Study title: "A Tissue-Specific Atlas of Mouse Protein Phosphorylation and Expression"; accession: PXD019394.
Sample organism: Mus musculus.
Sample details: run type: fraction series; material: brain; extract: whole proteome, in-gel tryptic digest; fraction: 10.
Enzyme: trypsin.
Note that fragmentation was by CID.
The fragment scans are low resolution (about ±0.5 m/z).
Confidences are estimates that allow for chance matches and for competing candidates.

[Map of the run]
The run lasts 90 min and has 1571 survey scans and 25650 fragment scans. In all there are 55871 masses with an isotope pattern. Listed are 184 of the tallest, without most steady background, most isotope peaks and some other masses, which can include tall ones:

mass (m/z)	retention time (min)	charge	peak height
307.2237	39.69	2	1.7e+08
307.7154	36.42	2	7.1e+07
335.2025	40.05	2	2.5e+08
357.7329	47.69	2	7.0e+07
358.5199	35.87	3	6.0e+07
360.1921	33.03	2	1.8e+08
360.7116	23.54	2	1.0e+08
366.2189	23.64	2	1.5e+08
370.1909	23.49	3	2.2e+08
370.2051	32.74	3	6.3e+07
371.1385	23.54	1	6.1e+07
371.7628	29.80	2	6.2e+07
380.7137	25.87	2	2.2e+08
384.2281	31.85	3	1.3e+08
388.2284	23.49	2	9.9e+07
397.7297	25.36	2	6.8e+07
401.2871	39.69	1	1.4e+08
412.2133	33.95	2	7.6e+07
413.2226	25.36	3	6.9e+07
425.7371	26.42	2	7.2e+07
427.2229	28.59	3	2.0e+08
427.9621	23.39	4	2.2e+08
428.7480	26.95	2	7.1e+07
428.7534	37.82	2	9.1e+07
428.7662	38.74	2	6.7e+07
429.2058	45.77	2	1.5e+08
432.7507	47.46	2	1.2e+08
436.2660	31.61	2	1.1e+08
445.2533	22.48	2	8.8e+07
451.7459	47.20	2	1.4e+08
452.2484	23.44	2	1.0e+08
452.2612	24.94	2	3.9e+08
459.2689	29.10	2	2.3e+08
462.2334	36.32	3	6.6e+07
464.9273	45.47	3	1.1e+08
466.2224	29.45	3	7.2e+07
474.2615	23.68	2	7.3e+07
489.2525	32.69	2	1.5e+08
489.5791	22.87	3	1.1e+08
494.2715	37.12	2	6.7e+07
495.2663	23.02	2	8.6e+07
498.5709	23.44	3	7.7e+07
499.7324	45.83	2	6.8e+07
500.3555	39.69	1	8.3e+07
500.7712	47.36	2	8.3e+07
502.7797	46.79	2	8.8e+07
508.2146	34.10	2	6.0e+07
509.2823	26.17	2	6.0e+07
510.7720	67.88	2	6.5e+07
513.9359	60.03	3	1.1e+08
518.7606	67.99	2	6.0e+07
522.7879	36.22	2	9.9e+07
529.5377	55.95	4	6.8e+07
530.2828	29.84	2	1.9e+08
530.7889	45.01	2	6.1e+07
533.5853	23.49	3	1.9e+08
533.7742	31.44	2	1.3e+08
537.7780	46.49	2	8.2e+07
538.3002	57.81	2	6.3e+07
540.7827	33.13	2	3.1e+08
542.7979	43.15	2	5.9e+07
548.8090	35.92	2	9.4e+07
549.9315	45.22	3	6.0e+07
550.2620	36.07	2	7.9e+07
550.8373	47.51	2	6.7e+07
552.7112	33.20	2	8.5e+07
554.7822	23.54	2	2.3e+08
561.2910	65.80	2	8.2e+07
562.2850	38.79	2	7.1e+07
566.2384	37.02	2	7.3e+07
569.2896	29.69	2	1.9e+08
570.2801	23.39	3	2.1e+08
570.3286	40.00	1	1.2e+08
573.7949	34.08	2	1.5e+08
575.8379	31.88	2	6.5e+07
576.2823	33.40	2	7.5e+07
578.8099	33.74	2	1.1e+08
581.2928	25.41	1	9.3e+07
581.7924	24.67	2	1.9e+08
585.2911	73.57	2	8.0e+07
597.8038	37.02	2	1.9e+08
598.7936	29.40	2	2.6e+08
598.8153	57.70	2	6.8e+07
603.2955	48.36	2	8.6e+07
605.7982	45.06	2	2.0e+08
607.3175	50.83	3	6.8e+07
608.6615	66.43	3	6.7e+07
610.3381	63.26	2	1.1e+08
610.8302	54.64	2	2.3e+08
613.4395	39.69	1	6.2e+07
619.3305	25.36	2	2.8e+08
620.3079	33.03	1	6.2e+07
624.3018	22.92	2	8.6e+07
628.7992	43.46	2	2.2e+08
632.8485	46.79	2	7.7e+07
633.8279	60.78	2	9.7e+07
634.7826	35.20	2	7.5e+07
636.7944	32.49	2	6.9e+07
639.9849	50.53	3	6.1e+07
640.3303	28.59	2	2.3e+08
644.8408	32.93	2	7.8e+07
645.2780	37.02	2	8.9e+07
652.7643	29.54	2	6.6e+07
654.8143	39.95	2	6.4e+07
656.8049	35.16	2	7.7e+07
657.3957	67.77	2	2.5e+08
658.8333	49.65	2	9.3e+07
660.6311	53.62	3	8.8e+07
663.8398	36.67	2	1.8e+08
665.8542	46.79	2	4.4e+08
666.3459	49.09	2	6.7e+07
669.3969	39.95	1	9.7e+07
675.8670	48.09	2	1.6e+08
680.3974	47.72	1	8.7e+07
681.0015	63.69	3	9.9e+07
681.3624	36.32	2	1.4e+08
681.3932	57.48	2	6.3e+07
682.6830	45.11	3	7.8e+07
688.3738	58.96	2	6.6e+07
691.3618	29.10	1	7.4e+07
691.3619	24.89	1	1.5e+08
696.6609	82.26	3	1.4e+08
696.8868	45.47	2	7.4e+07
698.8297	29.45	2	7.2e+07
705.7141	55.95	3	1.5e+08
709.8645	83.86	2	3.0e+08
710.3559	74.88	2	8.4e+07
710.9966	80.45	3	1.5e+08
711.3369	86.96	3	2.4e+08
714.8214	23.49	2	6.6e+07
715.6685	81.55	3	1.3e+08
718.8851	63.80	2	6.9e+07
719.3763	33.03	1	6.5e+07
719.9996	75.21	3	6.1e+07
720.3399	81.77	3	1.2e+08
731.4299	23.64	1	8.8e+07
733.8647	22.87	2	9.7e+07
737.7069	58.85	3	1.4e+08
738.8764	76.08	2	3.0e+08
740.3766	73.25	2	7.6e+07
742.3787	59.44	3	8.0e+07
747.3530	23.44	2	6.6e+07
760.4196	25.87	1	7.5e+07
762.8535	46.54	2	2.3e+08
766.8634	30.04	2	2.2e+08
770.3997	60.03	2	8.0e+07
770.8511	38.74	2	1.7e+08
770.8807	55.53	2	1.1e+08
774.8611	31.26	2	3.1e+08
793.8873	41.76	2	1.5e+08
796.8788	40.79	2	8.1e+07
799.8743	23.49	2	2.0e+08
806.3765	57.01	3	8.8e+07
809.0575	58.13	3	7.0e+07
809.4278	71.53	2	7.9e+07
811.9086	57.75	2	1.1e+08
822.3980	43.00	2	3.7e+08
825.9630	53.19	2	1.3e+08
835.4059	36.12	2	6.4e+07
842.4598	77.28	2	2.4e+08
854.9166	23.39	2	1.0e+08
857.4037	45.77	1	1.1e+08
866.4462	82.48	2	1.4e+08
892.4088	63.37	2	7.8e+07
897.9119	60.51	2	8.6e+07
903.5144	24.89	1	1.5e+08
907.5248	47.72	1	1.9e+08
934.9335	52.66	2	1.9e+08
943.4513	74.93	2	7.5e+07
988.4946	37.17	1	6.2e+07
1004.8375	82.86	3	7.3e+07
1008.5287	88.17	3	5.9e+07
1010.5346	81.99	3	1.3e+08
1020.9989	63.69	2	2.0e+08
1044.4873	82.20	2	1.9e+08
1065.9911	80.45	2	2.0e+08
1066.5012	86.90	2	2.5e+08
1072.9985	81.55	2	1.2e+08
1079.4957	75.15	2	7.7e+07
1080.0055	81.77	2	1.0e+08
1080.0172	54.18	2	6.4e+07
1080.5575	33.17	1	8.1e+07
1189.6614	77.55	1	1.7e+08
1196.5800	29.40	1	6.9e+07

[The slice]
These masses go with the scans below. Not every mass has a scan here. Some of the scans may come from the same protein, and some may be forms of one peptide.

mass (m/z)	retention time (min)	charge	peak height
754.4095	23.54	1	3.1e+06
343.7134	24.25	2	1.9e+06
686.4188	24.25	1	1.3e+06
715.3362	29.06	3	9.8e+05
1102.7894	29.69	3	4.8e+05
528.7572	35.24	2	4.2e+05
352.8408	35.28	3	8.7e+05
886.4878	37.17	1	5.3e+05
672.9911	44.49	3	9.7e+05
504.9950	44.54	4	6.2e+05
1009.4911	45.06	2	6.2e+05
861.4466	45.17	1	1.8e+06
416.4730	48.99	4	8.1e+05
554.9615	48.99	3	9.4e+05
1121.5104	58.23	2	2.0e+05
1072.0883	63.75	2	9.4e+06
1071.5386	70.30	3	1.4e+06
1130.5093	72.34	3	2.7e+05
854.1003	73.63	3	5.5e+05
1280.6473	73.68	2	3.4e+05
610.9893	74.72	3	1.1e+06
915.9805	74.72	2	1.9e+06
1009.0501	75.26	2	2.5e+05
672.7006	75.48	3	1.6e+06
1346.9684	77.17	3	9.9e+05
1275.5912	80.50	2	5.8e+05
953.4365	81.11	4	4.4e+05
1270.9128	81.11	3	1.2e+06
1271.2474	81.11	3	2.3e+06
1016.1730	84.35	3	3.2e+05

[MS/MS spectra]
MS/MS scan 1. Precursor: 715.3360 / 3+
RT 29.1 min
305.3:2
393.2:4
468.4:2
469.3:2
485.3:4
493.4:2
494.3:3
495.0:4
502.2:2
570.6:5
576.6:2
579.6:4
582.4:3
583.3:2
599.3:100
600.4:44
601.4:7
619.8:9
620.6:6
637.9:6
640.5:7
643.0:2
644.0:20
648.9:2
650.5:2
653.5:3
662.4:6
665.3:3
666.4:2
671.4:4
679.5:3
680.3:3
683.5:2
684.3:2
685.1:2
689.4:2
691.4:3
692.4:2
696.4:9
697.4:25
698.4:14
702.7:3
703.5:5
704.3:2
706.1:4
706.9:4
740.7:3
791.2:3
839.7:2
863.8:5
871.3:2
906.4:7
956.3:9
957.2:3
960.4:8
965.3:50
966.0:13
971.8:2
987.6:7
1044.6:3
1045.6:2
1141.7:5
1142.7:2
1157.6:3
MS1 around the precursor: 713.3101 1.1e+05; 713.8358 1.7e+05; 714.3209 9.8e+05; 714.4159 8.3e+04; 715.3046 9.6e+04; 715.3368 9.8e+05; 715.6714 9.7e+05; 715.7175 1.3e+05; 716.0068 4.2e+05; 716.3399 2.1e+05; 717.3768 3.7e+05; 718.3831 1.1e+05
Peptide: SQPNHTPSGPPGPSSN(+0.98)PVSNGK, probability 70% or SQPNHTPSGPPGPSSNPVSN(+0.98)GK, probability 10% or other, probability 20%
The fragments leave the site open.
Source protein: SOSS complex subunit B1 (Nabp2, Q8R2Y9), if the peptide is right
Identified fragments, taking the likeliest candidate:
- y13²⁺, 619.8
- y20³⁺, 644.0
- b6, 665.3
- b14²⁺, 671.4
- y16²⁺, 740.7
- b9, 906.4
- y20-H2O²⁺, 956.3
- y20²⁺, 965.3
- y10, 987.6
- y11, 1044.6
- y11 13C, 1045.6
- y12, 1141.7
- y12 13C, 1142.7
- b12, 1157.6

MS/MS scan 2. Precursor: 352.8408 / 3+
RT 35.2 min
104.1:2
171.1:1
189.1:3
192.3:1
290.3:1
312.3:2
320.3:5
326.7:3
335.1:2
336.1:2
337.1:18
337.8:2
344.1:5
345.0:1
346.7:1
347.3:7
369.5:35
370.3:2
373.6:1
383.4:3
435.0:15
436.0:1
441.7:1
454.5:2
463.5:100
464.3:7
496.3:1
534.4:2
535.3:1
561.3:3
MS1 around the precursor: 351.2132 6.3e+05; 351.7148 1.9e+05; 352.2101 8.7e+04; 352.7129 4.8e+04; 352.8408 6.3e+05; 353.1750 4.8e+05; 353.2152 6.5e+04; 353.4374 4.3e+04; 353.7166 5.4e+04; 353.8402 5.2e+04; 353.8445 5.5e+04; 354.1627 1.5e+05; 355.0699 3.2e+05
Peptide: MGMPSGLAHR, probability 99%
Source protein: Pyrroline-5-carboxylate reductase 3 (Pycr3, Q9DCC4)
Identified fragments:
- b2, 189.1
- b3, 320.3
- y7²⁺, 369.5
- y3, 383.4
- y8²⁺, 435.0
- y9-H2O²⁺, 454.5
- y9²⁺, 463.5
- b6, 561.3

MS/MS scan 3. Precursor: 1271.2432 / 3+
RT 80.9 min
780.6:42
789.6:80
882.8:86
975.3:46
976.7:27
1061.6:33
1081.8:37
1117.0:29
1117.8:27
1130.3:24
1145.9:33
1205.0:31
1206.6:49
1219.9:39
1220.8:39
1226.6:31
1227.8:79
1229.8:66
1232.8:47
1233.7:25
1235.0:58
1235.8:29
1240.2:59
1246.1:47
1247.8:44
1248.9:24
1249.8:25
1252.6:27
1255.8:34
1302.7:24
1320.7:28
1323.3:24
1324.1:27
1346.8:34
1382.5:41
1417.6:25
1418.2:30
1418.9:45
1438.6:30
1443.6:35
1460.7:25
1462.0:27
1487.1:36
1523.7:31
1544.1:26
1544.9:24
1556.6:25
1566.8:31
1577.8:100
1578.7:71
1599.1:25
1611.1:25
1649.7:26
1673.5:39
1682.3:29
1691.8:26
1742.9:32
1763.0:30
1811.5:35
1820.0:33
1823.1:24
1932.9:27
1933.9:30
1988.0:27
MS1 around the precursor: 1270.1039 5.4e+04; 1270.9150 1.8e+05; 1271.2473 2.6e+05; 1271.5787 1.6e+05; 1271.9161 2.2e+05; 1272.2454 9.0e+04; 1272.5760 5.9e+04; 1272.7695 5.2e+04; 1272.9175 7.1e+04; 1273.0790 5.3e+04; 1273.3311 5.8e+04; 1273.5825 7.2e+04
Peptide: QAIDDDC(+57.02)NQTGQMTAGLLDWPQGTFASQVTLEGDK with an M+1 precursor, probability 55% or other, probability 45%
Source protein: Electron transfer flavoprotein subunit beta (Etfb, Q9DCW4), if the peptide is right
Identified fragments:
- y15²⁺, 789.6
- y16²⁺, 882.8
- y9, 976.7
- y20²⁺, 1081.8
- b23-H2O²⁺, 1249.8
- b25²⁺, 1382.5
- b26²⁺, 1418.2
- b13-NH3, 1460.7
- b27²⁺, 1462.0
- y15, 1577.8
- b15, 1649.7
- b31-H2O²⁺, 1673.5
- b31²⁺, 1682.3
- b17, 1820.0
- b18, 1932.9
- b18 13C, 1933.9

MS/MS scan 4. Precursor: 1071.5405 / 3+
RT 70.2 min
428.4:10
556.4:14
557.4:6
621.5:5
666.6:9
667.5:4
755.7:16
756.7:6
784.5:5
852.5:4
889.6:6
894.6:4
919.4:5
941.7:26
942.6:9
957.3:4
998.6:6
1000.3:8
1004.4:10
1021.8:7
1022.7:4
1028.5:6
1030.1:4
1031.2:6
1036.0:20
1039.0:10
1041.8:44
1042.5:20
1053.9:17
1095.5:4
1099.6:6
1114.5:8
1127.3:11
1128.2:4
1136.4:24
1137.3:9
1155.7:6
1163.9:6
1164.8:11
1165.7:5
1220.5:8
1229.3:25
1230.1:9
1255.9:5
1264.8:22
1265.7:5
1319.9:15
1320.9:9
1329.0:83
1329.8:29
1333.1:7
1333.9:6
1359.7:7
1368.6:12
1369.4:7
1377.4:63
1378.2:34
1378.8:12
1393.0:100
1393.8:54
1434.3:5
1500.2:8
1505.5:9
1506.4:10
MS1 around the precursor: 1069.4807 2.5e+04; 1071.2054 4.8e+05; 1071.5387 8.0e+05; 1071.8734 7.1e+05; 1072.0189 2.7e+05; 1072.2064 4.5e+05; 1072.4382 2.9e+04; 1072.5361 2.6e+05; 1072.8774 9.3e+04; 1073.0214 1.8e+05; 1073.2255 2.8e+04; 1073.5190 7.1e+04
Peptide: TLMIPGPQLKPWEEYEETQGEAQKPQLA with an M+1 precursor, probability 60% or TLMIPGPQ(+0.98)LKPWEEYEETQGEAQKPQLA, probability 15% or TLMIPGPQLKPWEEYEETQ(+0.98)GEAQKPQLA, probability 10% or other, probability 15%
Source protein: Large ribosomal subunit protein mL45 (Mrpl45, Q9D0Q7)
Identified fragments, taking the likeliest candidate:
- y4, 428.4
- b5 or y5, 556.4
- y6-H2O, 666.6
- y7, 755.7
- y7 13C, 756.7
- y9, 941.7
- y9 13C, 942.6
- b16²⁺, 957.3
- b17²⁺, 1021.8
- b27³⁺, 1041.8
- b19-H2O²⁺, 1127.3
- b19²⁺, 1136.4
- b20-H2O²⁺, 1155.7
- b20²⁺, 1164.8
- b21²⁺, 1229.3
- b22-H2O²⁺, 1255.9
- b22²⁺, 1264.8
- b23-H2O²⁺ or y23-H2O²⁺, 1319.9
- y23²⁺ or b23²⁺, 1329.0
- y24²⁺, 1377.4
- b24²⁺, 1393.0
- b26²⁺, 1505.5

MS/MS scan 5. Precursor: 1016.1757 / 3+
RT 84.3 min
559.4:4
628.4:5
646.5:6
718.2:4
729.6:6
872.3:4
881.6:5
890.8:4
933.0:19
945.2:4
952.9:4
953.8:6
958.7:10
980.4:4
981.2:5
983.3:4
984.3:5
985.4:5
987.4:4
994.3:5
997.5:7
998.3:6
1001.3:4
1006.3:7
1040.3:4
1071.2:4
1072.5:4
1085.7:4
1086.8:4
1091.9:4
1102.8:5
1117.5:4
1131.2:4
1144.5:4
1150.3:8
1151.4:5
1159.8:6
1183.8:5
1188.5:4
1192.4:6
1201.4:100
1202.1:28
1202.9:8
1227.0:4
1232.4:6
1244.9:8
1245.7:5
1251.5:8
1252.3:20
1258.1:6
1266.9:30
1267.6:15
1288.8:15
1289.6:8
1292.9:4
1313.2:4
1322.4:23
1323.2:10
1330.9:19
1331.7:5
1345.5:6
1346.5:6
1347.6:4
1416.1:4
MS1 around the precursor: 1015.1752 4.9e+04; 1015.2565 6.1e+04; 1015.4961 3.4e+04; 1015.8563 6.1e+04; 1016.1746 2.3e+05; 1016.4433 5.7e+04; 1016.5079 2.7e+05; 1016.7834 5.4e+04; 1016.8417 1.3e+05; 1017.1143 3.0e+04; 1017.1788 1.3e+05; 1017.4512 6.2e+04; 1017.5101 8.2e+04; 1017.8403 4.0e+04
Peptide: TDGIQMPYGDILLHTGDFTELGLPSEVK, probability 90%
Source protein: Metallophosphoesterase MPPED2 (Mpped2, Q9CZJ0)
Identified fragments:
- y5, 559.4
- y7, 729.6
- y20²⁺, 1071.2
- y22²⁺, 1201.4
- y23²⁺, 1266.9
- y24²⁺, 1330.9

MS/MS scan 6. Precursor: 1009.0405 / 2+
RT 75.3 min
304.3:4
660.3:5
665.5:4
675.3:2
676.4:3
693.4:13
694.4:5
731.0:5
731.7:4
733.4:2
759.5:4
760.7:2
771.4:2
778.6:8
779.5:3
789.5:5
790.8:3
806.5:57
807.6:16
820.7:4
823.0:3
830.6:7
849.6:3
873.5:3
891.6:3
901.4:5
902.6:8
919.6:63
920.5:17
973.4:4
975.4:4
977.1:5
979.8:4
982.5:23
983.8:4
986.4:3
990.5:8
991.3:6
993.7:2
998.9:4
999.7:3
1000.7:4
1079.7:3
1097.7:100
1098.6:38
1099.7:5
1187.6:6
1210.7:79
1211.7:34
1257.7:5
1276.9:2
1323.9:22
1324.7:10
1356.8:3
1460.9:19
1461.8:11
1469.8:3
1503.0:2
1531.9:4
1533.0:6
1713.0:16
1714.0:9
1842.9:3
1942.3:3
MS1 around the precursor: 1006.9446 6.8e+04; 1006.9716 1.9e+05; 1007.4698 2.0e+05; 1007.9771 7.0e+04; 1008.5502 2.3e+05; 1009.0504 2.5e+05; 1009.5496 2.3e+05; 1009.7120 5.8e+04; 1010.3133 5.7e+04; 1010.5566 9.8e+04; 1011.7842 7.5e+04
Peptide: GNAELAHILPGLAVLGADER with an M+1 precursor, probability 99%
Source protein: Hydroxyacylglutathione hydrolase-like protein (Haghl, Q9DB32)
Identified fragments:
- y2, 304.3
- y6, 660.3
- a7, 665.5
- b7-H2O, 675.3
- b7-NH3, 676.4
- b7, 693.4
- b7 13C, 694.4
- y14²⁺, 731.0
- y7, 759.5
- a8, 778.6
- b8-NH3, 789.5
- b8, 806.5
- b8 13C, 807.6
- y16²⁺, 823.0
- y8, 830.6
- a9, 891.6
- b9-NH3, 902.6
- b9, 919.6
- b9 13C, 920.5
- y10-H2O, 982.5
- y10, 1000.7
- y11-H2O, 1079.7
- y11, 1097.7
- y11 13C, 1098.6
- y12, 1210.7
- y12 13C, 1211.7
- b13, 1257.7
- y13, 1323.9
- y13 13C, 1324.7
- b14, 1356.8
- y14, 1460.9
- y14 13C, 1461.8
- b15, 1469.8
- y15, 1531.9
- b18, 1713.0
- b18 13C, 1714.0

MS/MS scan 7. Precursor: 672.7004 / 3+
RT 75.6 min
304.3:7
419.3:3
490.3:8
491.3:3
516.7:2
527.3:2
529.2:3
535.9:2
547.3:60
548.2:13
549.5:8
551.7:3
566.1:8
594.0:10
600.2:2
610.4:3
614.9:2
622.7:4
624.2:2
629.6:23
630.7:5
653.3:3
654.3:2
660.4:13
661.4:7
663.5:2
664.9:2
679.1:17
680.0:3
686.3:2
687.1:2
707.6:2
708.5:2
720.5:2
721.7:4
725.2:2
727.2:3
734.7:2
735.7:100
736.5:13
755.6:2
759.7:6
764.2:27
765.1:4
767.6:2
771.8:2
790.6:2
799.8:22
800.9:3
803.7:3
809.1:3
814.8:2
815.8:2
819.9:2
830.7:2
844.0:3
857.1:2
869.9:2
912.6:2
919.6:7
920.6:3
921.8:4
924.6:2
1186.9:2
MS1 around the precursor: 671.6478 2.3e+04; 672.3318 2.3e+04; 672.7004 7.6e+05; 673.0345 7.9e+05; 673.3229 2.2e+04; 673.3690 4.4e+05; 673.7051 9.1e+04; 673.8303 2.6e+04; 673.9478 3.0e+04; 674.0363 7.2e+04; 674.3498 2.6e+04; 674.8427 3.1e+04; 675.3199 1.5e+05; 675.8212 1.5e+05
Peptide: GNAELAHILPGLAVLGADER, probability 90%
Source protein: Hydroxyacylglutathione hydrolase-like protein (Haghl, Q9DB32)
Identified fragments:
- y2, 304.3
- y3, 419.3
- y4, 490.3
- y4 13C, 491.3
- y5, 547.3
- y5 13C, 548.2
- b12²⁺, 594.0
- b13²⁺, 629.6
- y6, 660.4
- y6 13C, 661.4
- b14²⁺, 679.1
- b15²⁺, 735.7
- b16²⁺, 764.2
- b17²⁺, 799.8
- y8, 830.7
- b9, 919.6
- b9 13C, 920.6
- b19²⁺, 921.8

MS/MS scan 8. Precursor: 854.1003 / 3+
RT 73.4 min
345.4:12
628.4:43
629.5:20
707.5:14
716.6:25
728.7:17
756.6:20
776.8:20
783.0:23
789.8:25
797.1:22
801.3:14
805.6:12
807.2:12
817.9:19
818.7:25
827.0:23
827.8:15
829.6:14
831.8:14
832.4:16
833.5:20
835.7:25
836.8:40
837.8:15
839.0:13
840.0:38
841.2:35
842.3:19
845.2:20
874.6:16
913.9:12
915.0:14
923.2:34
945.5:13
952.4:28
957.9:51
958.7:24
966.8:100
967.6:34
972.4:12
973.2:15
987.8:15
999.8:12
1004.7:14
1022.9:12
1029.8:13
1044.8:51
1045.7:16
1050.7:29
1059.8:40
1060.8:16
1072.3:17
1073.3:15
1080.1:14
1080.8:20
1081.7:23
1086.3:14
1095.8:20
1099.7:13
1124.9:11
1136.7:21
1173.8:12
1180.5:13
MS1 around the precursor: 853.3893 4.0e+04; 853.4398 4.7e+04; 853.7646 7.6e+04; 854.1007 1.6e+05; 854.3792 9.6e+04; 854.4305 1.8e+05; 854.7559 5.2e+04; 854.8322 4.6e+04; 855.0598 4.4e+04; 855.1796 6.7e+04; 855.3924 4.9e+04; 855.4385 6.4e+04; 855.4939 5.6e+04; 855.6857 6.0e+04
Peptide: AAEVAWPYTESPQALASAAQTAGLR with an M+1 precursor, probability 60% or AAEVAWPYTESPQ(+0.98)ALASAAQTAGLR, probability 10% or other, probability 30%
Either deamidation, or the instrument picked a heavier isotope.
Source protein: Putative hydroxypyruvate isomerase (Hyi, Q8R1F5), if the peptide is right
Identified fragments, taking the likeliest candidate:
- y3, 345.4
- b6, 628.4
- y17²⁺, 836.8
- y9, 874.6
- y10, 945.5
- b19²⁺, 957.9
- y19²⁺, 966.8
- y20²⁺, 1059.8
- b23²⁺, 1136.7

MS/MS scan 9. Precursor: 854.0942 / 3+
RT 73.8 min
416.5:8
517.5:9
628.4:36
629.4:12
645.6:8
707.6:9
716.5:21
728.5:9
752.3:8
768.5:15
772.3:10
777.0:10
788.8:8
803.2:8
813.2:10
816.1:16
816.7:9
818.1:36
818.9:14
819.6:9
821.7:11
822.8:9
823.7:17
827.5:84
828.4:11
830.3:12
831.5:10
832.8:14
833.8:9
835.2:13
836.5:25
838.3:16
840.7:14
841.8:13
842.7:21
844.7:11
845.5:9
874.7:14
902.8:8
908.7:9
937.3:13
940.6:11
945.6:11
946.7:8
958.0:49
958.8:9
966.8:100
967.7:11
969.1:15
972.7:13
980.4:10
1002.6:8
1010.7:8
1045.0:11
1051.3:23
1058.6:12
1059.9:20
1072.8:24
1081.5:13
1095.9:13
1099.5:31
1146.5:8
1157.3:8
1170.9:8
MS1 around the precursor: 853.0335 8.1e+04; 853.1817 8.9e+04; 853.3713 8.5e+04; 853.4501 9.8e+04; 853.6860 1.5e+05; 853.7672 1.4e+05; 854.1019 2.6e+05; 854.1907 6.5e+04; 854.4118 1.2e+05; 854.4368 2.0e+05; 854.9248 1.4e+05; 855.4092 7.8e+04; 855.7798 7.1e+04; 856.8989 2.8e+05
Peptide: AAEVAWPYTESPQALASAAQTAGLR with an M+1 precursor, probability 75% or AAEVAWPYTESPQ(+0.98)ALASAAQTAGLR, probability 10% or other, probability 15%
Either deamidation, or the instrument picked a heavier isotope.
Source protein: Putative hydroxypyruvate isomerase (Hyi, Q8R1F5)
Identified fragments, taking the likeliest candidate:
- y4, 416.5
- y5, 517.5
- b6, 628.4
- y6, 645.6
- y7, 716.5
- y17²⁺, 836.5
- y9, 874.7
- y10, 945.6
- y10 13C, 946.7
- b19²⁺, 958.0
- y19²⁺, 966.8
- y11, 1058.6
- y20²⁺, 1059.9
- b21²⁺, 1072.8
- b22-H2O²⁺, 1099.5

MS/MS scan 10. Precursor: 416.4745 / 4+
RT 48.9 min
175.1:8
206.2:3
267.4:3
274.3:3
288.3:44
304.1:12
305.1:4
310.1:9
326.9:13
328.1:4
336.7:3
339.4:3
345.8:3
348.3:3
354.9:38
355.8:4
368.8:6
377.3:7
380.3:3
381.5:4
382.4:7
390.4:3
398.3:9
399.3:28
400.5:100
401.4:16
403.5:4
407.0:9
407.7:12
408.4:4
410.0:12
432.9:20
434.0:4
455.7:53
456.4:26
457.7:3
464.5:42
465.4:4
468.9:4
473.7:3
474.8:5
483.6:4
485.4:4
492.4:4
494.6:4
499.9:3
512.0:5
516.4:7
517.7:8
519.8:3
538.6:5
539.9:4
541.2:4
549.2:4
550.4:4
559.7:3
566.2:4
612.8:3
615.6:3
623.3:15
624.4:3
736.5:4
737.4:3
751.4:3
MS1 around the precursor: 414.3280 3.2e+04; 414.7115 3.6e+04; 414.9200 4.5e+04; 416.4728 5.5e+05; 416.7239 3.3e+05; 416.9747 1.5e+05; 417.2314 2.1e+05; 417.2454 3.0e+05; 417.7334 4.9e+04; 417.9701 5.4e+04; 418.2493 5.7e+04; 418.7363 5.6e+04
Peptide: LEHGEGLQFGAIHVR, probability 99%
Source protein: Hydroxyacylglutathione hydrolase-like protein (Haghl, Q9DB32)
Identified fragments:
- y1, 175.1
- y2, 274.3
- y8³⁺, 310.1
- y6²⁺, 326.9
- b3, 380.3
- y7²⁺, 400.5
- b8²⁺, 432.9
- y8²⁺, 464.5
- b5, 566.2
- b6, 623.3
- b6 13C, 624.4

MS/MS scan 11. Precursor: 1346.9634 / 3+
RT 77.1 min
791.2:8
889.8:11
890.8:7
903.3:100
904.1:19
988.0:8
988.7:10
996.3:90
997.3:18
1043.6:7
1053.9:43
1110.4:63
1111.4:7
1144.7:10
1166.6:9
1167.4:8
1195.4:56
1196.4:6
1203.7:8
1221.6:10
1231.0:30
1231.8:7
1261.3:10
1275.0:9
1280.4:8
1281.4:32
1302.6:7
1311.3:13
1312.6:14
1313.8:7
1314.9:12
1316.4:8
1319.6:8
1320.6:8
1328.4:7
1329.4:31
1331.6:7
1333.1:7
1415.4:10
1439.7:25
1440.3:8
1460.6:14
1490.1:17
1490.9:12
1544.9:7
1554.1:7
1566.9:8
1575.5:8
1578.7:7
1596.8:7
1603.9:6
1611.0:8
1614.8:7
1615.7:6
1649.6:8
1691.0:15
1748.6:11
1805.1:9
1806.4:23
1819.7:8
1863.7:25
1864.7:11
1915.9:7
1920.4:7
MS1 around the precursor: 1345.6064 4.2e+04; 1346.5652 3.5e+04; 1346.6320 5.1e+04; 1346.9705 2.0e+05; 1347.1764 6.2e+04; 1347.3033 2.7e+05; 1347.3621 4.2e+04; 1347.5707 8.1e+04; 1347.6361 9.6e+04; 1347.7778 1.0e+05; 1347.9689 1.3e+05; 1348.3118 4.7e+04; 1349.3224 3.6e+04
Peptide: QAIDDDC(+57.02)NQTGQMTAGLLDWPQ(+0.98)GTFASQVTLEGDKVK, probability 45% or QAIDDDC(+57.02)NQTGQMTAGLLDWPQGTFASQ(+0.98)VTLEGDKVK, probability 20% or other, probability 35%
The fragments leave the site open.
Source protein: Electron transfer flavoprotein subunit beta (Etfb, Q9DCW4), if the peptide is right
Identified fragments, taking the likeliest candidate:
- y17²⁺, 903.3
- y9, 988.7
- y18²⁺, 996.3
- y19²⁺, 1053.9
- y20²⁺, 1110.4
- y22²⁺, 1195.4
- y11, 1203.7
- b22-H2O²⁺, 1221.6
- y23²⁺ or b22²⁺, 1231.0
- y24²⁺, 1281.4
- b12-H2O, 1328.4
- b12-NH3, 1329.4
- y27²⁺, 1439.7
- b13-NH3, 1460.6
- y28²⁺, 1490.1
- b29-H2O²⁺, 1566.9
- b14, 1578.7
- b15, 1649.6
- y16-H2O or y31²⁺, 1691.0
- y32²⁺, 1748.6
- y33²⁺, 1806.4
- b17, 1819.7
- y34²⁺, 1863.7
- b18-NH3, 1915.9
- y35²⁺, 1920.4

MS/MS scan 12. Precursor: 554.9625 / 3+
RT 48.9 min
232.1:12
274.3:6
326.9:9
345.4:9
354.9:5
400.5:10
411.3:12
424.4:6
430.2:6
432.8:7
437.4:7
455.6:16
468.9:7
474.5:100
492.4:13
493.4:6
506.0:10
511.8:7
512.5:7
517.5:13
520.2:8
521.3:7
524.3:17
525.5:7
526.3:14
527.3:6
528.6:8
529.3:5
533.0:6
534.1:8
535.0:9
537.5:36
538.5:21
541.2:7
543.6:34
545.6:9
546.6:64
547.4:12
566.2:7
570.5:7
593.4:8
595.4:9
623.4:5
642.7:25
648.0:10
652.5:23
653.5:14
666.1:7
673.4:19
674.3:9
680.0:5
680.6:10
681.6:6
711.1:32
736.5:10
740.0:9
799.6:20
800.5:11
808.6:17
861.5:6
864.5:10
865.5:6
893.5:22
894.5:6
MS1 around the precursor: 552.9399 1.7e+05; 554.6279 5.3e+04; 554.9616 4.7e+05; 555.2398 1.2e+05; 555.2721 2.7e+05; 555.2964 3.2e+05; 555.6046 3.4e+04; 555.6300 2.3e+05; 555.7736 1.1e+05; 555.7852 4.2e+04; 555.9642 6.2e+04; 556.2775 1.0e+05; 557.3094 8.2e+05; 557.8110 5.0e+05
Same neutral mass as scan 10, in a different charge state and at about the same time. Recurring here: that scan's b5, b6, b8²⁺, y2, y6²⁺ and y7²⁺.
Peptide: LEHGEGLQFGAIHVR, probability 99%
Source protein: Hydroxyacylglutathione hydrolase-like protein (Haghl, Q9DB32)
Identified fragments:
- y2, 274.3
- y6²⁺, 326.9
- y7²⁺, 400.5
- y3, 411.3
- b8²⁺, 432.8
- b4, 437.4
- y13³⁺, 474.5
- y14³⁺, 517.5
- y4, 524.3
- b10²⁺, 535.0
- b5, 566.2
- b11²⁺, 570.5
- y5, 595.4
- b6, 623.4
- y12²⁺, 642.7
- y6, 652.5
- y13²⁺, 711.1
- b7, 736.5
- y7, 799.6
- y7 13C, 800.5
- b8, 864.5
- b8 13C, 865.5

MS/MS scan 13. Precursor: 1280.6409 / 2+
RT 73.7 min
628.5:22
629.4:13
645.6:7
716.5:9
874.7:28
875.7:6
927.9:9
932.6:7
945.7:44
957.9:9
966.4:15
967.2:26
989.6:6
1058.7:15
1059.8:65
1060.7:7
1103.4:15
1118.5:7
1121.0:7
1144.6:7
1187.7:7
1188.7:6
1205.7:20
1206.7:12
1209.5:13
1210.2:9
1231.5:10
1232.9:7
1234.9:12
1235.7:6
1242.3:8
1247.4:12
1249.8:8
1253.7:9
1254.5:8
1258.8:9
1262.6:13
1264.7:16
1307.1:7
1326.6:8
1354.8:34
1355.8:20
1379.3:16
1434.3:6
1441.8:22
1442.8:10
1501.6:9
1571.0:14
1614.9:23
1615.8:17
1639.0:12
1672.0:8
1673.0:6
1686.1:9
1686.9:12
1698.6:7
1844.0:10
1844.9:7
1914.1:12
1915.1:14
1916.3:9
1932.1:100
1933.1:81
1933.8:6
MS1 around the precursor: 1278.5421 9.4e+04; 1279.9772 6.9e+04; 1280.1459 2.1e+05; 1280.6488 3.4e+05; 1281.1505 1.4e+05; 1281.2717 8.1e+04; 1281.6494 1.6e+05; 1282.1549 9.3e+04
Peptide: AAEVAWPYTESPQALASAAQTAGLR with an M+1 precursor, probability 90%
Source protein: Putative hydroxypyruvate isomerase (Hyi, Q8R1F5)
Identified fragments:
- b6, 628.5
- y6, 645.6
- y7, 716.5
- y9, 874.7
- y9 13C, 875.7
- y10, 945.7
- b9, 989.6
- y11, 1058.7
- y20²⁺, 1059.8
- b10, 1118.5
- y22²⁺, 1144.6
- b11-H2O, 1187.7
- b11, 1205.7
- b11 13C, 1206.7
- y23²⁺, 1209.5
- y14, 1354.8
- y14 13C, 1355.8
- y15, 1441.8
- y15 13C, 1442.8
- y16, 1571.0
- b15, 1614.9
- b15 13C, 1615.8
- y17, 1672.0
- y17 13C, 1673.0
- b16, 1686.1
- b18, 1844.0
- b18 13C, 1844.9
- y19-H2O, 1914.1
- y19, 1932.1
- y19 13C, 1933.1

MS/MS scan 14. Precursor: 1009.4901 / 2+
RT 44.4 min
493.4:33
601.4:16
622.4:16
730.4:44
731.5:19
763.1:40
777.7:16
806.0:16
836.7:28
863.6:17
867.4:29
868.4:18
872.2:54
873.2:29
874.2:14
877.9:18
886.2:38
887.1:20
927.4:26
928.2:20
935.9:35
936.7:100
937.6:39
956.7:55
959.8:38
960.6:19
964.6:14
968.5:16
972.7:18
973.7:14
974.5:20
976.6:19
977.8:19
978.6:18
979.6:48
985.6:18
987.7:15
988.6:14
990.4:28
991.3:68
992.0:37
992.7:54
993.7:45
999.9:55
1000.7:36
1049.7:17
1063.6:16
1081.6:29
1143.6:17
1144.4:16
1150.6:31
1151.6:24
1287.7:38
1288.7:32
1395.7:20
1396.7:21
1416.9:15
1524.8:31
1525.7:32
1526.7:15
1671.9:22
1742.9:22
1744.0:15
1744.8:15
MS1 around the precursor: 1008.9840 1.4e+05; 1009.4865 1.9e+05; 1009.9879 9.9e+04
Peptide: VFC(+57.02)GHEHTLSNLEFAQK with an M+1 precursor, probability 99%
Source protein: Hydroxyacylglutathione hydrolase-like protein (Haghl, Q9DB32)
Identified fragments:
- y4, 493.4
- b5, 601.4
- y5, 622.4
- b6, 730.4
- b6 13C, 731.5
- b13²⁺, 763.1
- y13²⁺, 777.7
- y14²⁺, 806.0
- b7, 867.4
- b7 13C, 868.4
- b15²⁺, 872.2
- y15²⁺, 886.2
- y8, 936.7
- y8 13C, 937.6
- y16²⁺, 959.8
- b8, 968.5
- precursor-H2O²⁺, 999.9
- y9, 1049.7
- b9-H2O, 1063.6
- b9, 1081.6
- y10, 1150.6
- y10 13C, 1151.6
- y11, 1287.7
- y11 13C, 1288.7
- b12, 1395.7
- b12 13C, 1396.7
- y12, 1416.9
- b13, 1524.8
- b13 13C, 1525.7
- b14, 1671.9
- b15, 1742.9
- b15 13C, 1744.0

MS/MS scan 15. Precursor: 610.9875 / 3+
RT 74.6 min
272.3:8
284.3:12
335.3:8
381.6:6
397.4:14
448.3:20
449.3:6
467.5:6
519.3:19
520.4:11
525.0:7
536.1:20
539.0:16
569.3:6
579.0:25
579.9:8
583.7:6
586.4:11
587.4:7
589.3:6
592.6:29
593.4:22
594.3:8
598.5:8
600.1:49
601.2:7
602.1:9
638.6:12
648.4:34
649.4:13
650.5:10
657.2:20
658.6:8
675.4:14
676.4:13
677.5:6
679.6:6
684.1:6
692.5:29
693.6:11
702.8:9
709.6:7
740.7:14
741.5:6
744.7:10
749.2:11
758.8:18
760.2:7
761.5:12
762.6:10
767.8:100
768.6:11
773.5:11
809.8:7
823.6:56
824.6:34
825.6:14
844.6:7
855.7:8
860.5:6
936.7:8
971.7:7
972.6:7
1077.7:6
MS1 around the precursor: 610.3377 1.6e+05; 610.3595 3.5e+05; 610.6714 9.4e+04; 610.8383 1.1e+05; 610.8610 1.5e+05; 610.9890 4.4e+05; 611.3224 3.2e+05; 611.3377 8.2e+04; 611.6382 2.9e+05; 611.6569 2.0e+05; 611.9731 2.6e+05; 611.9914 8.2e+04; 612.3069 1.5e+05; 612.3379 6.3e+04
Peptide: AFTGQVAPAQVLEALC(+57.02)R, probability 90%
Source protein: Hydroxyacylglutathione hydrolase-like protein (Haghl, Q9DB32)
Identified fragments:
- y2, 335.3
- y3, 448.3
- y3 13C, 449.3
- y4, 519.3
- b11²⁺, 536.1
- y10²⁺, 579.0
- b6-H2O, 586.4
- b12²⁺, 592.6
- y5, 648.4
- y5 13C, 649.4
- b13²⁺, 657.2
- b7, 675.4
- b14²⁺, 692.5
- b15²⁺, 749.2
- y6, 761.5
- y7, 860.5

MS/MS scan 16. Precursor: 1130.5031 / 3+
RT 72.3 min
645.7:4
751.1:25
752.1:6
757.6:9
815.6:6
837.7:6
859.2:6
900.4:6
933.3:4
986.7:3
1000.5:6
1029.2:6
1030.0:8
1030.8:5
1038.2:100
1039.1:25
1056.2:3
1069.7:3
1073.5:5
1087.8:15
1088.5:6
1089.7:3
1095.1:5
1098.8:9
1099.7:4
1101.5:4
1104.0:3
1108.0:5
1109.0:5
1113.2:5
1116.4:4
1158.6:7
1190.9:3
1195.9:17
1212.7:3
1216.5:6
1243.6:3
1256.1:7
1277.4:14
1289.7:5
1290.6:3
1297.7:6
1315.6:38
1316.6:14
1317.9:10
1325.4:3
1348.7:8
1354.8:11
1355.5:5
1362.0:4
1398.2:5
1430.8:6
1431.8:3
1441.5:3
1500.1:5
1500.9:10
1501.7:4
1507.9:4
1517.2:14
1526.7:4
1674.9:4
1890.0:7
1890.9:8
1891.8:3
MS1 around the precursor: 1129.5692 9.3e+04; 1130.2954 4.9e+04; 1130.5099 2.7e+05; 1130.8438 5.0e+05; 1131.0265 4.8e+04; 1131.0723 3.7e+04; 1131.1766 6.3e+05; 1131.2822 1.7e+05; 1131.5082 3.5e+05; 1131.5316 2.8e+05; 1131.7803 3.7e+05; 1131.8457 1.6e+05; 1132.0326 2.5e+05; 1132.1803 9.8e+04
Peptide: IGEFC(+57.02)MVYSEVPNFSEPNPEYNTQQAPNK, probability 90%
Source protein: SOSS complex subunit B1 (Nabp2, Q8R2Y9)
Identified fragments:
- y13²⁺, 751.1
- y14²⁺, 815.6
- y15²⁺, 859.2
- b8, 1000.5
- y18²⁺, 1038.2
- y19²⁺ or b9, 1087.8
- y21²⁺, 1195.9
- b10, 1216.5
- y22²⁺, 1277.4
- y11, 1289.7
- y11 13C, 1290.6
- b11-H2O, 1297.7
- b11, 1315.6
- b11 13C, 1316.6
- y23-H2O²⁺, 1317.9
- y13, 1500.9
- y13 13C, 1501.7
- b13, 1526.7
- b16, 1890.0
- b16 13C, 1890.9

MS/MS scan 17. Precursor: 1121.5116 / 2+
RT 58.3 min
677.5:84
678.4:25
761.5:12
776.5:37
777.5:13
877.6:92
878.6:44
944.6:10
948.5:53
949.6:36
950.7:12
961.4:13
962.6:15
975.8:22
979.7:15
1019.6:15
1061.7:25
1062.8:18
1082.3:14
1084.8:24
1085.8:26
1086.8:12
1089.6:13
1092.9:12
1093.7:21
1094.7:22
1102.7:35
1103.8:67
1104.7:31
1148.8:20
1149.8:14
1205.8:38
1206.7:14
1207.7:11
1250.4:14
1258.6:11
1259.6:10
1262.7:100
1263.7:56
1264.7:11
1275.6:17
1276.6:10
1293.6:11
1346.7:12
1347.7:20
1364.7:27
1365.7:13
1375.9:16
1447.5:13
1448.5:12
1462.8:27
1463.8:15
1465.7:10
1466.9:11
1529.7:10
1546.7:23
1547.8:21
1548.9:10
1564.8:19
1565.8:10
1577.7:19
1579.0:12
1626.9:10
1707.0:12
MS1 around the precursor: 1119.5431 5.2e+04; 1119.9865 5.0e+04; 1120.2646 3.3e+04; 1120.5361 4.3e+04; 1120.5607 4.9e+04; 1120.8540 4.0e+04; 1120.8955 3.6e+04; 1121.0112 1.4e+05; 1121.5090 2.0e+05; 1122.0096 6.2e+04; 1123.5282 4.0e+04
Peptide: YQNEEDSLGGSLATVC(+57.02)DINR with an M+1 precursor, probability 99%
Source protein: 2-methoxy-6-polyprenyl-1,4-benzoquinol methylase, mitochondrial (Coq5, Q9CXI0)
Identified fragments:
- y5, 677.5
- y5 13C, 678.4
- b6-H2O, 761.5
- y6, 776.5
- y6 13C, 777.5
- y7, 877.6
- y7 13C, 878.6
- y8, 948.5
- y8 13C, 949.6
- b8-NH3, 962.6
- y18²⁺, 975.8
- b8, 979.7
- b9-NH3, 1019.6
- y9, 1061.7
- y9 13C, 1062.8
- b10, 1093.7
- y10, 1148.8
- y10 13C, 1149.8
- y11, 1205.8
- y11 13C, 1206.7
- y12, 1262.7
- y12 13C, 1263.7
- b12-H2O, 1275.6
- b12, 1293.6
- b13-H2O, 1346.7
- b13-NH3, 1347.7
- b13, 1364.7
- b13 13C, 1365.7
- y13, 1375.9
- y14, 1462.8
- y14 13C, 1463.8
- b14, 1465.7
- b15-H2O, 1546.7
- b15, 1564.8
- b15 13C, 1565.8
- y15, 1577.7
- y16, 1707.0

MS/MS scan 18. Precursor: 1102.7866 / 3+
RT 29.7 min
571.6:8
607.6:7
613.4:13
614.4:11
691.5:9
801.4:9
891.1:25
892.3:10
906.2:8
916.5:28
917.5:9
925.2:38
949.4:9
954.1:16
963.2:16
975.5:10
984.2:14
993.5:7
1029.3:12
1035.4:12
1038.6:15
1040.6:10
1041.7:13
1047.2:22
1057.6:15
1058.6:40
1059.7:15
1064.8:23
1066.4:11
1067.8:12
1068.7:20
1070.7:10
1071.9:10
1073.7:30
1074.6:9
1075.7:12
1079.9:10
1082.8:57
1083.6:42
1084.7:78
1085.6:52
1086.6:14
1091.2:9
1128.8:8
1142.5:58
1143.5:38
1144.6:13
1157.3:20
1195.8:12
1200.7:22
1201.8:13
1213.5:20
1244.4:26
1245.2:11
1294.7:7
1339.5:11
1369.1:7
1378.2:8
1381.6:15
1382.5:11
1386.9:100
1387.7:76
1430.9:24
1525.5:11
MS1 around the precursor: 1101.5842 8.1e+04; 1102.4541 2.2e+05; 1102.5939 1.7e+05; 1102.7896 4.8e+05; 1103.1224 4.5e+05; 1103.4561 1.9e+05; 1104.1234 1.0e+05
Peptide: SDDESPSTSSGSSDADQ(+0.98)RDPAAPEPEEQEER, probability 65% or SDDESPSTSSGSSDADQRDPAAPEPEEQEER with an M+1 precursor, probability 30%
Source protein: Ubiquitin-conjugating enzyme E2 E3 (Ube2e3, P52483)
Identified fragments, taking the likeliest candidate:
- y9²⁺, 571.6
- y10²⁺, 607.6
- y12²⁺, 691.5
- y7, 916.5
- y7 13C, 917.5
- y26³⁺, 925.2
- y16²⁺, 949.4
- y17-H2O²⁺ or b10-H2O, 975.5
- b10, 993.5
- b21-H2O²⁺, 1038.6
- b22²⁺, 1082.8
- y9, 1142.5
- y9 13C, 1143.5
- y10, 1213.5
- y23²⁺ or b25²⁺, 1244.4
- b14, 1339.5
- y12, 1381.6
- y12 13C, 1382.5
- y26²⁺, 1386.9
- y27²⁺, 1430.9
- b16, 1525.5

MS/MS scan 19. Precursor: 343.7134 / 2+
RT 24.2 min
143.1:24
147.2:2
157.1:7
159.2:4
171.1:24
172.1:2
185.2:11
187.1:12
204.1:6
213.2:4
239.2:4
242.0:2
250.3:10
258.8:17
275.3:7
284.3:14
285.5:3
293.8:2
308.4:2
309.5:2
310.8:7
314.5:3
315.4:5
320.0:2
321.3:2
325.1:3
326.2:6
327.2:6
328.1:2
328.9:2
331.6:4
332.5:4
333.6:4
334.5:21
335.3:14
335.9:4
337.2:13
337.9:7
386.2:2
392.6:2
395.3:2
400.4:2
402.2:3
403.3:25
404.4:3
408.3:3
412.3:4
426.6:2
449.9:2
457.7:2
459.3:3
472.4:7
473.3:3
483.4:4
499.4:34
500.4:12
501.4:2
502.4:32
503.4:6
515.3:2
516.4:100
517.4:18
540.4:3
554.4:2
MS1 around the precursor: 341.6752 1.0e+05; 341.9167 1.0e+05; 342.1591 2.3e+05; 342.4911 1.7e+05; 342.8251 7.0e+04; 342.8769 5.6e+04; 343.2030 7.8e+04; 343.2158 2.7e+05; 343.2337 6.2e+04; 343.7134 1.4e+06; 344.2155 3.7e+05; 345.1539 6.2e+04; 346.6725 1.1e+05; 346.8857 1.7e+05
Peptide: GLIQAGK, probability 98%
Source protein: Pyrroline-5-carboxylate reductase 3 (Pycr3, Q9DCC4)
Identified fragments:
- a2, 143.1
- b2, 171.1
- y2-NH3, 187.1
- y2, 204.1
- y5²⁺, 258.8
- y3, 275.3
- b3, 284.3
- y4, 403.3
- y4 13C, 404.4
- b4, 412.3
- b5, 483.4
- y5-NH3, 499.4
- y5-NH3 13C, 500.4
- y5, 516.4
- y5 13C, 517.4
- b6, 540.4

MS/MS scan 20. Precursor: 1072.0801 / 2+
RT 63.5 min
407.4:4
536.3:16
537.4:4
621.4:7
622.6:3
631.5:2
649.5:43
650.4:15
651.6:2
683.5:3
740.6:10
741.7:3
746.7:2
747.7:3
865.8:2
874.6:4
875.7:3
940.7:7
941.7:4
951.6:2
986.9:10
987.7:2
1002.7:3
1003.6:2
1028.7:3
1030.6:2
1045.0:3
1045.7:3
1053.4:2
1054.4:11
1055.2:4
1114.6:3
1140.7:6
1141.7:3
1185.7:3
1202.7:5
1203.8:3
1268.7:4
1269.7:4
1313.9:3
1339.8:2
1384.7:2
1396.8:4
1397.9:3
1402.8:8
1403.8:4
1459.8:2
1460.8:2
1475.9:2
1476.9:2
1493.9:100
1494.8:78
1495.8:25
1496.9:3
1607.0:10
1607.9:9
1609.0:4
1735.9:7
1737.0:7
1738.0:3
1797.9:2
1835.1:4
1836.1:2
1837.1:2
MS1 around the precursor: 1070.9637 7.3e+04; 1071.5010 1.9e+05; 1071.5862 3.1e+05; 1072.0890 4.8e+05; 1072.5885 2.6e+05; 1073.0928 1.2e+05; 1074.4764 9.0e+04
Peptide: GIHVEIPGAQAESLGPLQVAR with an M+1 precursor, probability 90%
Source protein: Electron transfer flavoprotein subunit beta (Etfb, Q9DCW4)
Identified fragments:
- b4, 407.4
- b5, 536.3
- b5 13C, 537.4
- a6, 621.4
- b6-H2O, 631.5
- b6, 649.5
- b6 13C, 650.4
- y6, 683.5
- y7, 740.6
- y7 13C, 741.7
- y15²⁺, 747.7
- b9, 874.6
- b9 13C, 875.7
- y9, 940.7
- y9 13C, 941.7
- y19²⁺, 986.9
- b10, 1002.7
- b10 13C, 1003.6
- a11, 1045.7
- y11, 1140.7
- y11 13C, 1141.7
- b12-NH3, 1185.7
- b12, 1202.7
- b12 13C, 1203.8
- y12, 1268.7
- y12 13C, 1269.7
- y13, 1339.8
- b14-H2O, 1384.7
- y14, 1396.8
- y14 13C, 1397.9
- b14, 1402.8
- b14 13C, 1403.8
- b15, 1459.8
- b15 13C, 1460.8
- y15-H2O, 1475.9
- y15, 1493.9
- y15 13C, 1494.8
- y16, 1607.0
- y16 13C, 1607.9
- y17, 1735.9
- y17 13C, 1737.0
- y18, 1835.1
- y18 13C, 1836.1

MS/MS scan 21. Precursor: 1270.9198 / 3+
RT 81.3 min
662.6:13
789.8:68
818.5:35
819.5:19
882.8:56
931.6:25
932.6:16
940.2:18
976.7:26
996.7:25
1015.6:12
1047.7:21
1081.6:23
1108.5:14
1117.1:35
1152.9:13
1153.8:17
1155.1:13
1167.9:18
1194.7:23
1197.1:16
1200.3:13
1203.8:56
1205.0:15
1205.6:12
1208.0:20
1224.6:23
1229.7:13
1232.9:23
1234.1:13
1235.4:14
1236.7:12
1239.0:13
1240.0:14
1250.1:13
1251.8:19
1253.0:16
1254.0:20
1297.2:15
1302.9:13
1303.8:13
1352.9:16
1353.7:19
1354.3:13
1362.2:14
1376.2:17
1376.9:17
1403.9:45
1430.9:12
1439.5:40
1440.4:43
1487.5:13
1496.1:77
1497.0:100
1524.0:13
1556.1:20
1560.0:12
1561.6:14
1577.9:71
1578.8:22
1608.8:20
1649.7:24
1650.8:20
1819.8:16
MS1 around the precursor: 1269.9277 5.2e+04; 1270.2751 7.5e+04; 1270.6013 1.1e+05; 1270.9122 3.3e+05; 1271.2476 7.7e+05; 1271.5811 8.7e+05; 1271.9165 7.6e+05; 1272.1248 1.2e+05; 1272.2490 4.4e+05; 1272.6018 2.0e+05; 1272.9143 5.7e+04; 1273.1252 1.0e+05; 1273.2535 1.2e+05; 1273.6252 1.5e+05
Peptide: QAIDDDC(+57.02)NQTGQMTAGLLDWPQGTFASQVTLEGDK, probability 90%
Source protein: Electron transfer flavoprotein subunit beta (Etfb, Q9DCW4)
Identified fragments:
- y6, 662.6
- y15²⁺, 789.8
- b7, 818.5
- b7 13C, 819.5
- y16²⁺, 882.8
- y17²⁺, 940.2
- y9, 976.7
- y18²⁺, 996.7
- b19-H2O²⁺, 1015.6
- y10, 1047.7
- y20²⁺, 1081.6
- y21²⁺, 1117.1
- y22²⁺, 1167.9
- y11, 1194.7
- y24²⁺, 1297.2
- y13, 1352.9
- y26²⁺, 1376.2
- y27²⁺, 1440.4
- y15, 1577.9
- b15, 1649.7
- b15 13C, 1650.8
- b17, 1819.8

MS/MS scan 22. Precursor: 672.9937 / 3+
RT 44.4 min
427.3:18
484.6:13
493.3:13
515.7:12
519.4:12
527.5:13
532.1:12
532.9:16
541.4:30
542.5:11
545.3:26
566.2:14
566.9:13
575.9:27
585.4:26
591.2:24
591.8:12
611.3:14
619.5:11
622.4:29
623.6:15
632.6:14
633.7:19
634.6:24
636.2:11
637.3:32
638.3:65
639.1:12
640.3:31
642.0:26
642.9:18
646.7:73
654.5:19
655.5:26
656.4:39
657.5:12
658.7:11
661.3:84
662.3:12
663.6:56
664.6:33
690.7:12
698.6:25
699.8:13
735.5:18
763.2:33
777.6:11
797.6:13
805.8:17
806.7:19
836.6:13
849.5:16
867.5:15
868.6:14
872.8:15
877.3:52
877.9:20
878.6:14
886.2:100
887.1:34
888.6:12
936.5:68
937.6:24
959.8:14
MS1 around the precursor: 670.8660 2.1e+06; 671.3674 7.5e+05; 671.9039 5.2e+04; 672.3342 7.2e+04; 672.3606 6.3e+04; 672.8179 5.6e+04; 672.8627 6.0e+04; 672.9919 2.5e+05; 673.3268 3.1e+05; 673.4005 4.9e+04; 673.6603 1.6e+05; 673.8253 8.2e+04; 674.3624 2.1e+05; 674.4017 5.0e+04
Peptide: VFC(+57.02)GHEHTLSNLEFAQK, probability 99%
Source protein: Hydroxyacylglutathione hydrolase-like protein (Haghl, Q9DB32)
Identified fragments:
- b8²⁺, 484.6
- y4, 493.3
- b9²⁺, 541.4
- y5, 622.4
- y5 13C, 623.6
- y16³⁺, 640.3
- b11²⁺, 642.0
- b12²⁺, 698.6
- y6, 735.5
- b13²⁺, 763.2
- y13²⁺, 777.6
- y14²⁺, 805.8
- b14²⁺, 836.6
- y7, 849.5
- b7, 867.5
- y15²⁺, 886.2
- y8, 936.5
- y8 13C, 937.6

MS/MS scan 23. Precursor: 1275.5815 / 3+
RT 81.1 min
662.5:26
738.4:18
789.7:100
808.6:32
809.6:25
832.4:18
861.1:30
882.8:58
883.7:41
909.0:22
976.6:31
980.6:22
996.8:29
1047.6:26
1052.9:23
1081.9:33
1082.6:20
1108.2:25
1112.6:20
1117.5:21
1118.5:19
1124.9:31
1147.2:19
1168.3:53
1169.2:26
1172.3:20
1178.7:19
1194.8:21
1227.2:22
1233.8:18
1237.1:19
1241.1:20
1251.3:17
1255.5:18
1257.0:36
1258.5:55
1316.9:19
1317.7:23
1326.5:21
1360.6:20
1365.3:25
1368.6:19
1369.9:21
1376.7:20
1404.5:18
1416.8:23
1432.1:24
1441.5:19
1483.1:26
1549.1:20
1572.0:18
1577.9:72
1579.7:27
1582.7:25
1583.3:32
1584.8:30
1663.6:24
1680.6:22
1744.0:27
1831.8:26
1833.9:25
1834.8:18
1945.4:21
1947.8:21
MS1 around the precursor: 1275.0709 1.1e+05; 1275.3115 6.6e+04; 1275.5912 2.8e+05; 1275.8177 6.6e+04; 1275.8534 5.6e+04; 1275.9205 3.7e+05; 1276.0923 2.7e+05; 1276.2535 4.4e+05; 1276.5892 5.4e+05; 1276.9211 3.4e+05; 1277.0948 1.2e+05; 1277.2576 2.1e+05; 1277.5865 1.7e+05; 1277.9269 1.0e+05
Peptide: QAIDDDC(+71.04)NQTGQMTAGLLDWPQGTFASQVTLEGDK, probability 30% or other, probability 70%
Source protein: Electron transfer flavoprotein subunit beta (Etfb, Q9DCW4), if the peptide is right
Identified fragments:
- y6, 662.5
- y15²⁺, 789.7
- b7, 832.4
- b16²⁺, 861.1
- y16²⁺, 882.8
- y9, 976.6
- y18²⁺, 996.8
- y10, 1047.6
- y20²⁺, 1081.9
- y21²⁺, 1117.5
- b20²⁺, 1124.9
- y11, 1194.8
- b22²⁺, 1237.1
- b23-H2O²⁺, 1257.0
- b12, 1360.6
- y15, 1577.9
- b29²⁺, 1582.7
- b15, 1663.6
- b31-H2O²⁺, 1680.6
- b17, 1833.9
- b17 13C, 1834.8

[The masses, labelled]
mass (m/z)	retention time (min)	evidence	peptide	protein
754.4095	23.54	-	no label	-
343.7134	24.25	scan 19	GLIQAGK	Pycr3
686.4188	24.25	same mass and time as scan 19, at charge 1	GLIQAGK	Pycr3
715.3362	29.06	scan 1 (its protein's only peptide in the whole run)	SQPNHTPSGPPGPSSN(+0.98)PVSNGK (uncertain)	Nabp2, if the peptide is right (rests on one peptide)
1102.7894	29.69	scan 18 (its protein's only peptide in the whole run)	SDDESPSTSSGSSDADQ(+0.98)RDPAAPEPEEQEER (modification uncertain)	Ube2e3 (rests on one peptide)
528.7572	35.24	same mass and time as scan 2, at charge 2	MGMPSGLAHR	Pycr3
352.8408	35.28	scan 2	MGMPSGLAHR	Pycr3
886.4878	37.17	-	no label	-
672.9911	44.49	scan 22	VFC(+57.02)GHEHTLSNLEFAQK	Haghl
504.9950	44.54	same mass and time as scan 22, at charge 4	VFC(+57.02)GHEHTLSNLEFAQK	Haghl
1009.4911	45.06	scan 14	VFC(+57.02)GHEHTLSNLEFAQK with an M+1 precursor	Haghl
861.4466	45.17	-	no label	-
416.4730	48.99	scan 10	LEHGEGLQFGAIHVR	Haghl
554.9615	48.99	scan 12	LEHGEGLQFGAIHVR	Haghl
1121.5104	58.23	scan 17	YQNEEDSLGGSLATVC(+57.02)DINR with an M+1 precursor	Coq5
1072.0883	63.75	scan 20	GIHVEIPGAQAESLGPLQVAR with an M+1 precursor	Etfb
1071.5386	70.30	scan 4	TLMIPGPQLKPWEEYEETQGEAQKPQLA with an M+1 precursor (modification uncertain)	Mrpl45
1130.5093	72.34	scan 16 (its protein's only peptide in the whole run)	IGEFC(+57.02)MVYSEVPNFSEPNPEYNTQQAPNK	Nabp2 (rests on one peptide)
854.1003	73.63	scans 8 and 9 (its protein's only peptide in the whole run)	AAEVAWPYTESPQALASAAQTAGLR with an M+1 precursor (uncertain)	Hyi (rests on one peptide)
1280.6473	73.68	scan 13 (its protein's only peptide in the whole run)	AAEVAWPYTESPQALASAAQTAGLR with an M+1 precursor	Hyi (rests on one peptide)
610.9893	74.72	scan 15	AFTGQVAPAQVLEALC(+57.02)R	Haghl
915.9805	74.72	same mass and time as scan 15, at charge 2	AFTGQVAPAQVLEALC(+57.02)R	Haghl
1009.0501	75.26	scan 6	GNAELAHILPGLAVLGADER with an M+1 precursor	Haghl
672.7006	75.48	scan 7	GNAELAHILPGLAVLGADER	Haghl
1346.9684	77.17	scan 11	QAIDDDC(+57.02)NQTGQMTAGLLDWPQ(+0.98)GTFASQVTLEGDKVK (only a guess)	Etfb, if the peptide is right
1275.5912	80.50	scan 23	QAIDDDC(+71.04)NQTGQMTAGLLDWPQGTFASQVTLEGDK (only a guess)	Etfb, if the peptide is right
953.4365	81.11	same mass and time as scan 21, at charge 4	QAIDDDC(+57.02)NQTGQMTAGLLDWPQGTFASQVTLEGDK	Etfb
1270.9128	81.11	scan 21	QAIDDDC(+57.02)NQTGQMTAGLLDWPQGTFASQVTLEGDK	Etfb
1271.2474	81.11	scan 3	QAIDDDC(+57.02)NQTGQMTAGLLDWPQGTFASQVTLEGDK with an M+1 precursor (uncertain)	Etfb, if the peptide is right
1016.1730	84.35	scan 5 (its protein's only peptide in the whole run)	TDGIQMPYGDILLHTGDFTELGLPSEVK	Mpped2 (rests on one peptide)

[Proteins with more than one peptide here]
- Scans 2 and 19: 2 peptides of Pyrroline-5-carboxylate reductase 3 (Pycr3, Q9DCC4). These scans cover residues 26-32 and 198-207 of its 274 residues.
- Scans 6, 7, 10, 12, 14, 15 and 22: 4 peptides of Hydroxyacylglutathione hydrolase-like protein (Haghl, Q9DB32). These scans cover residues 62-81, 89-103, 169-185 and 234-250 of its 283 residues.
- Scans 20 and 21: 2 peptides of Electron transfer flavoprotein subunit beta (Etfb, Q9DCW4). These scans cover residues 86-106 and 125-159 of its 255 residues. Scans 3, 11 and 23 may belong here too.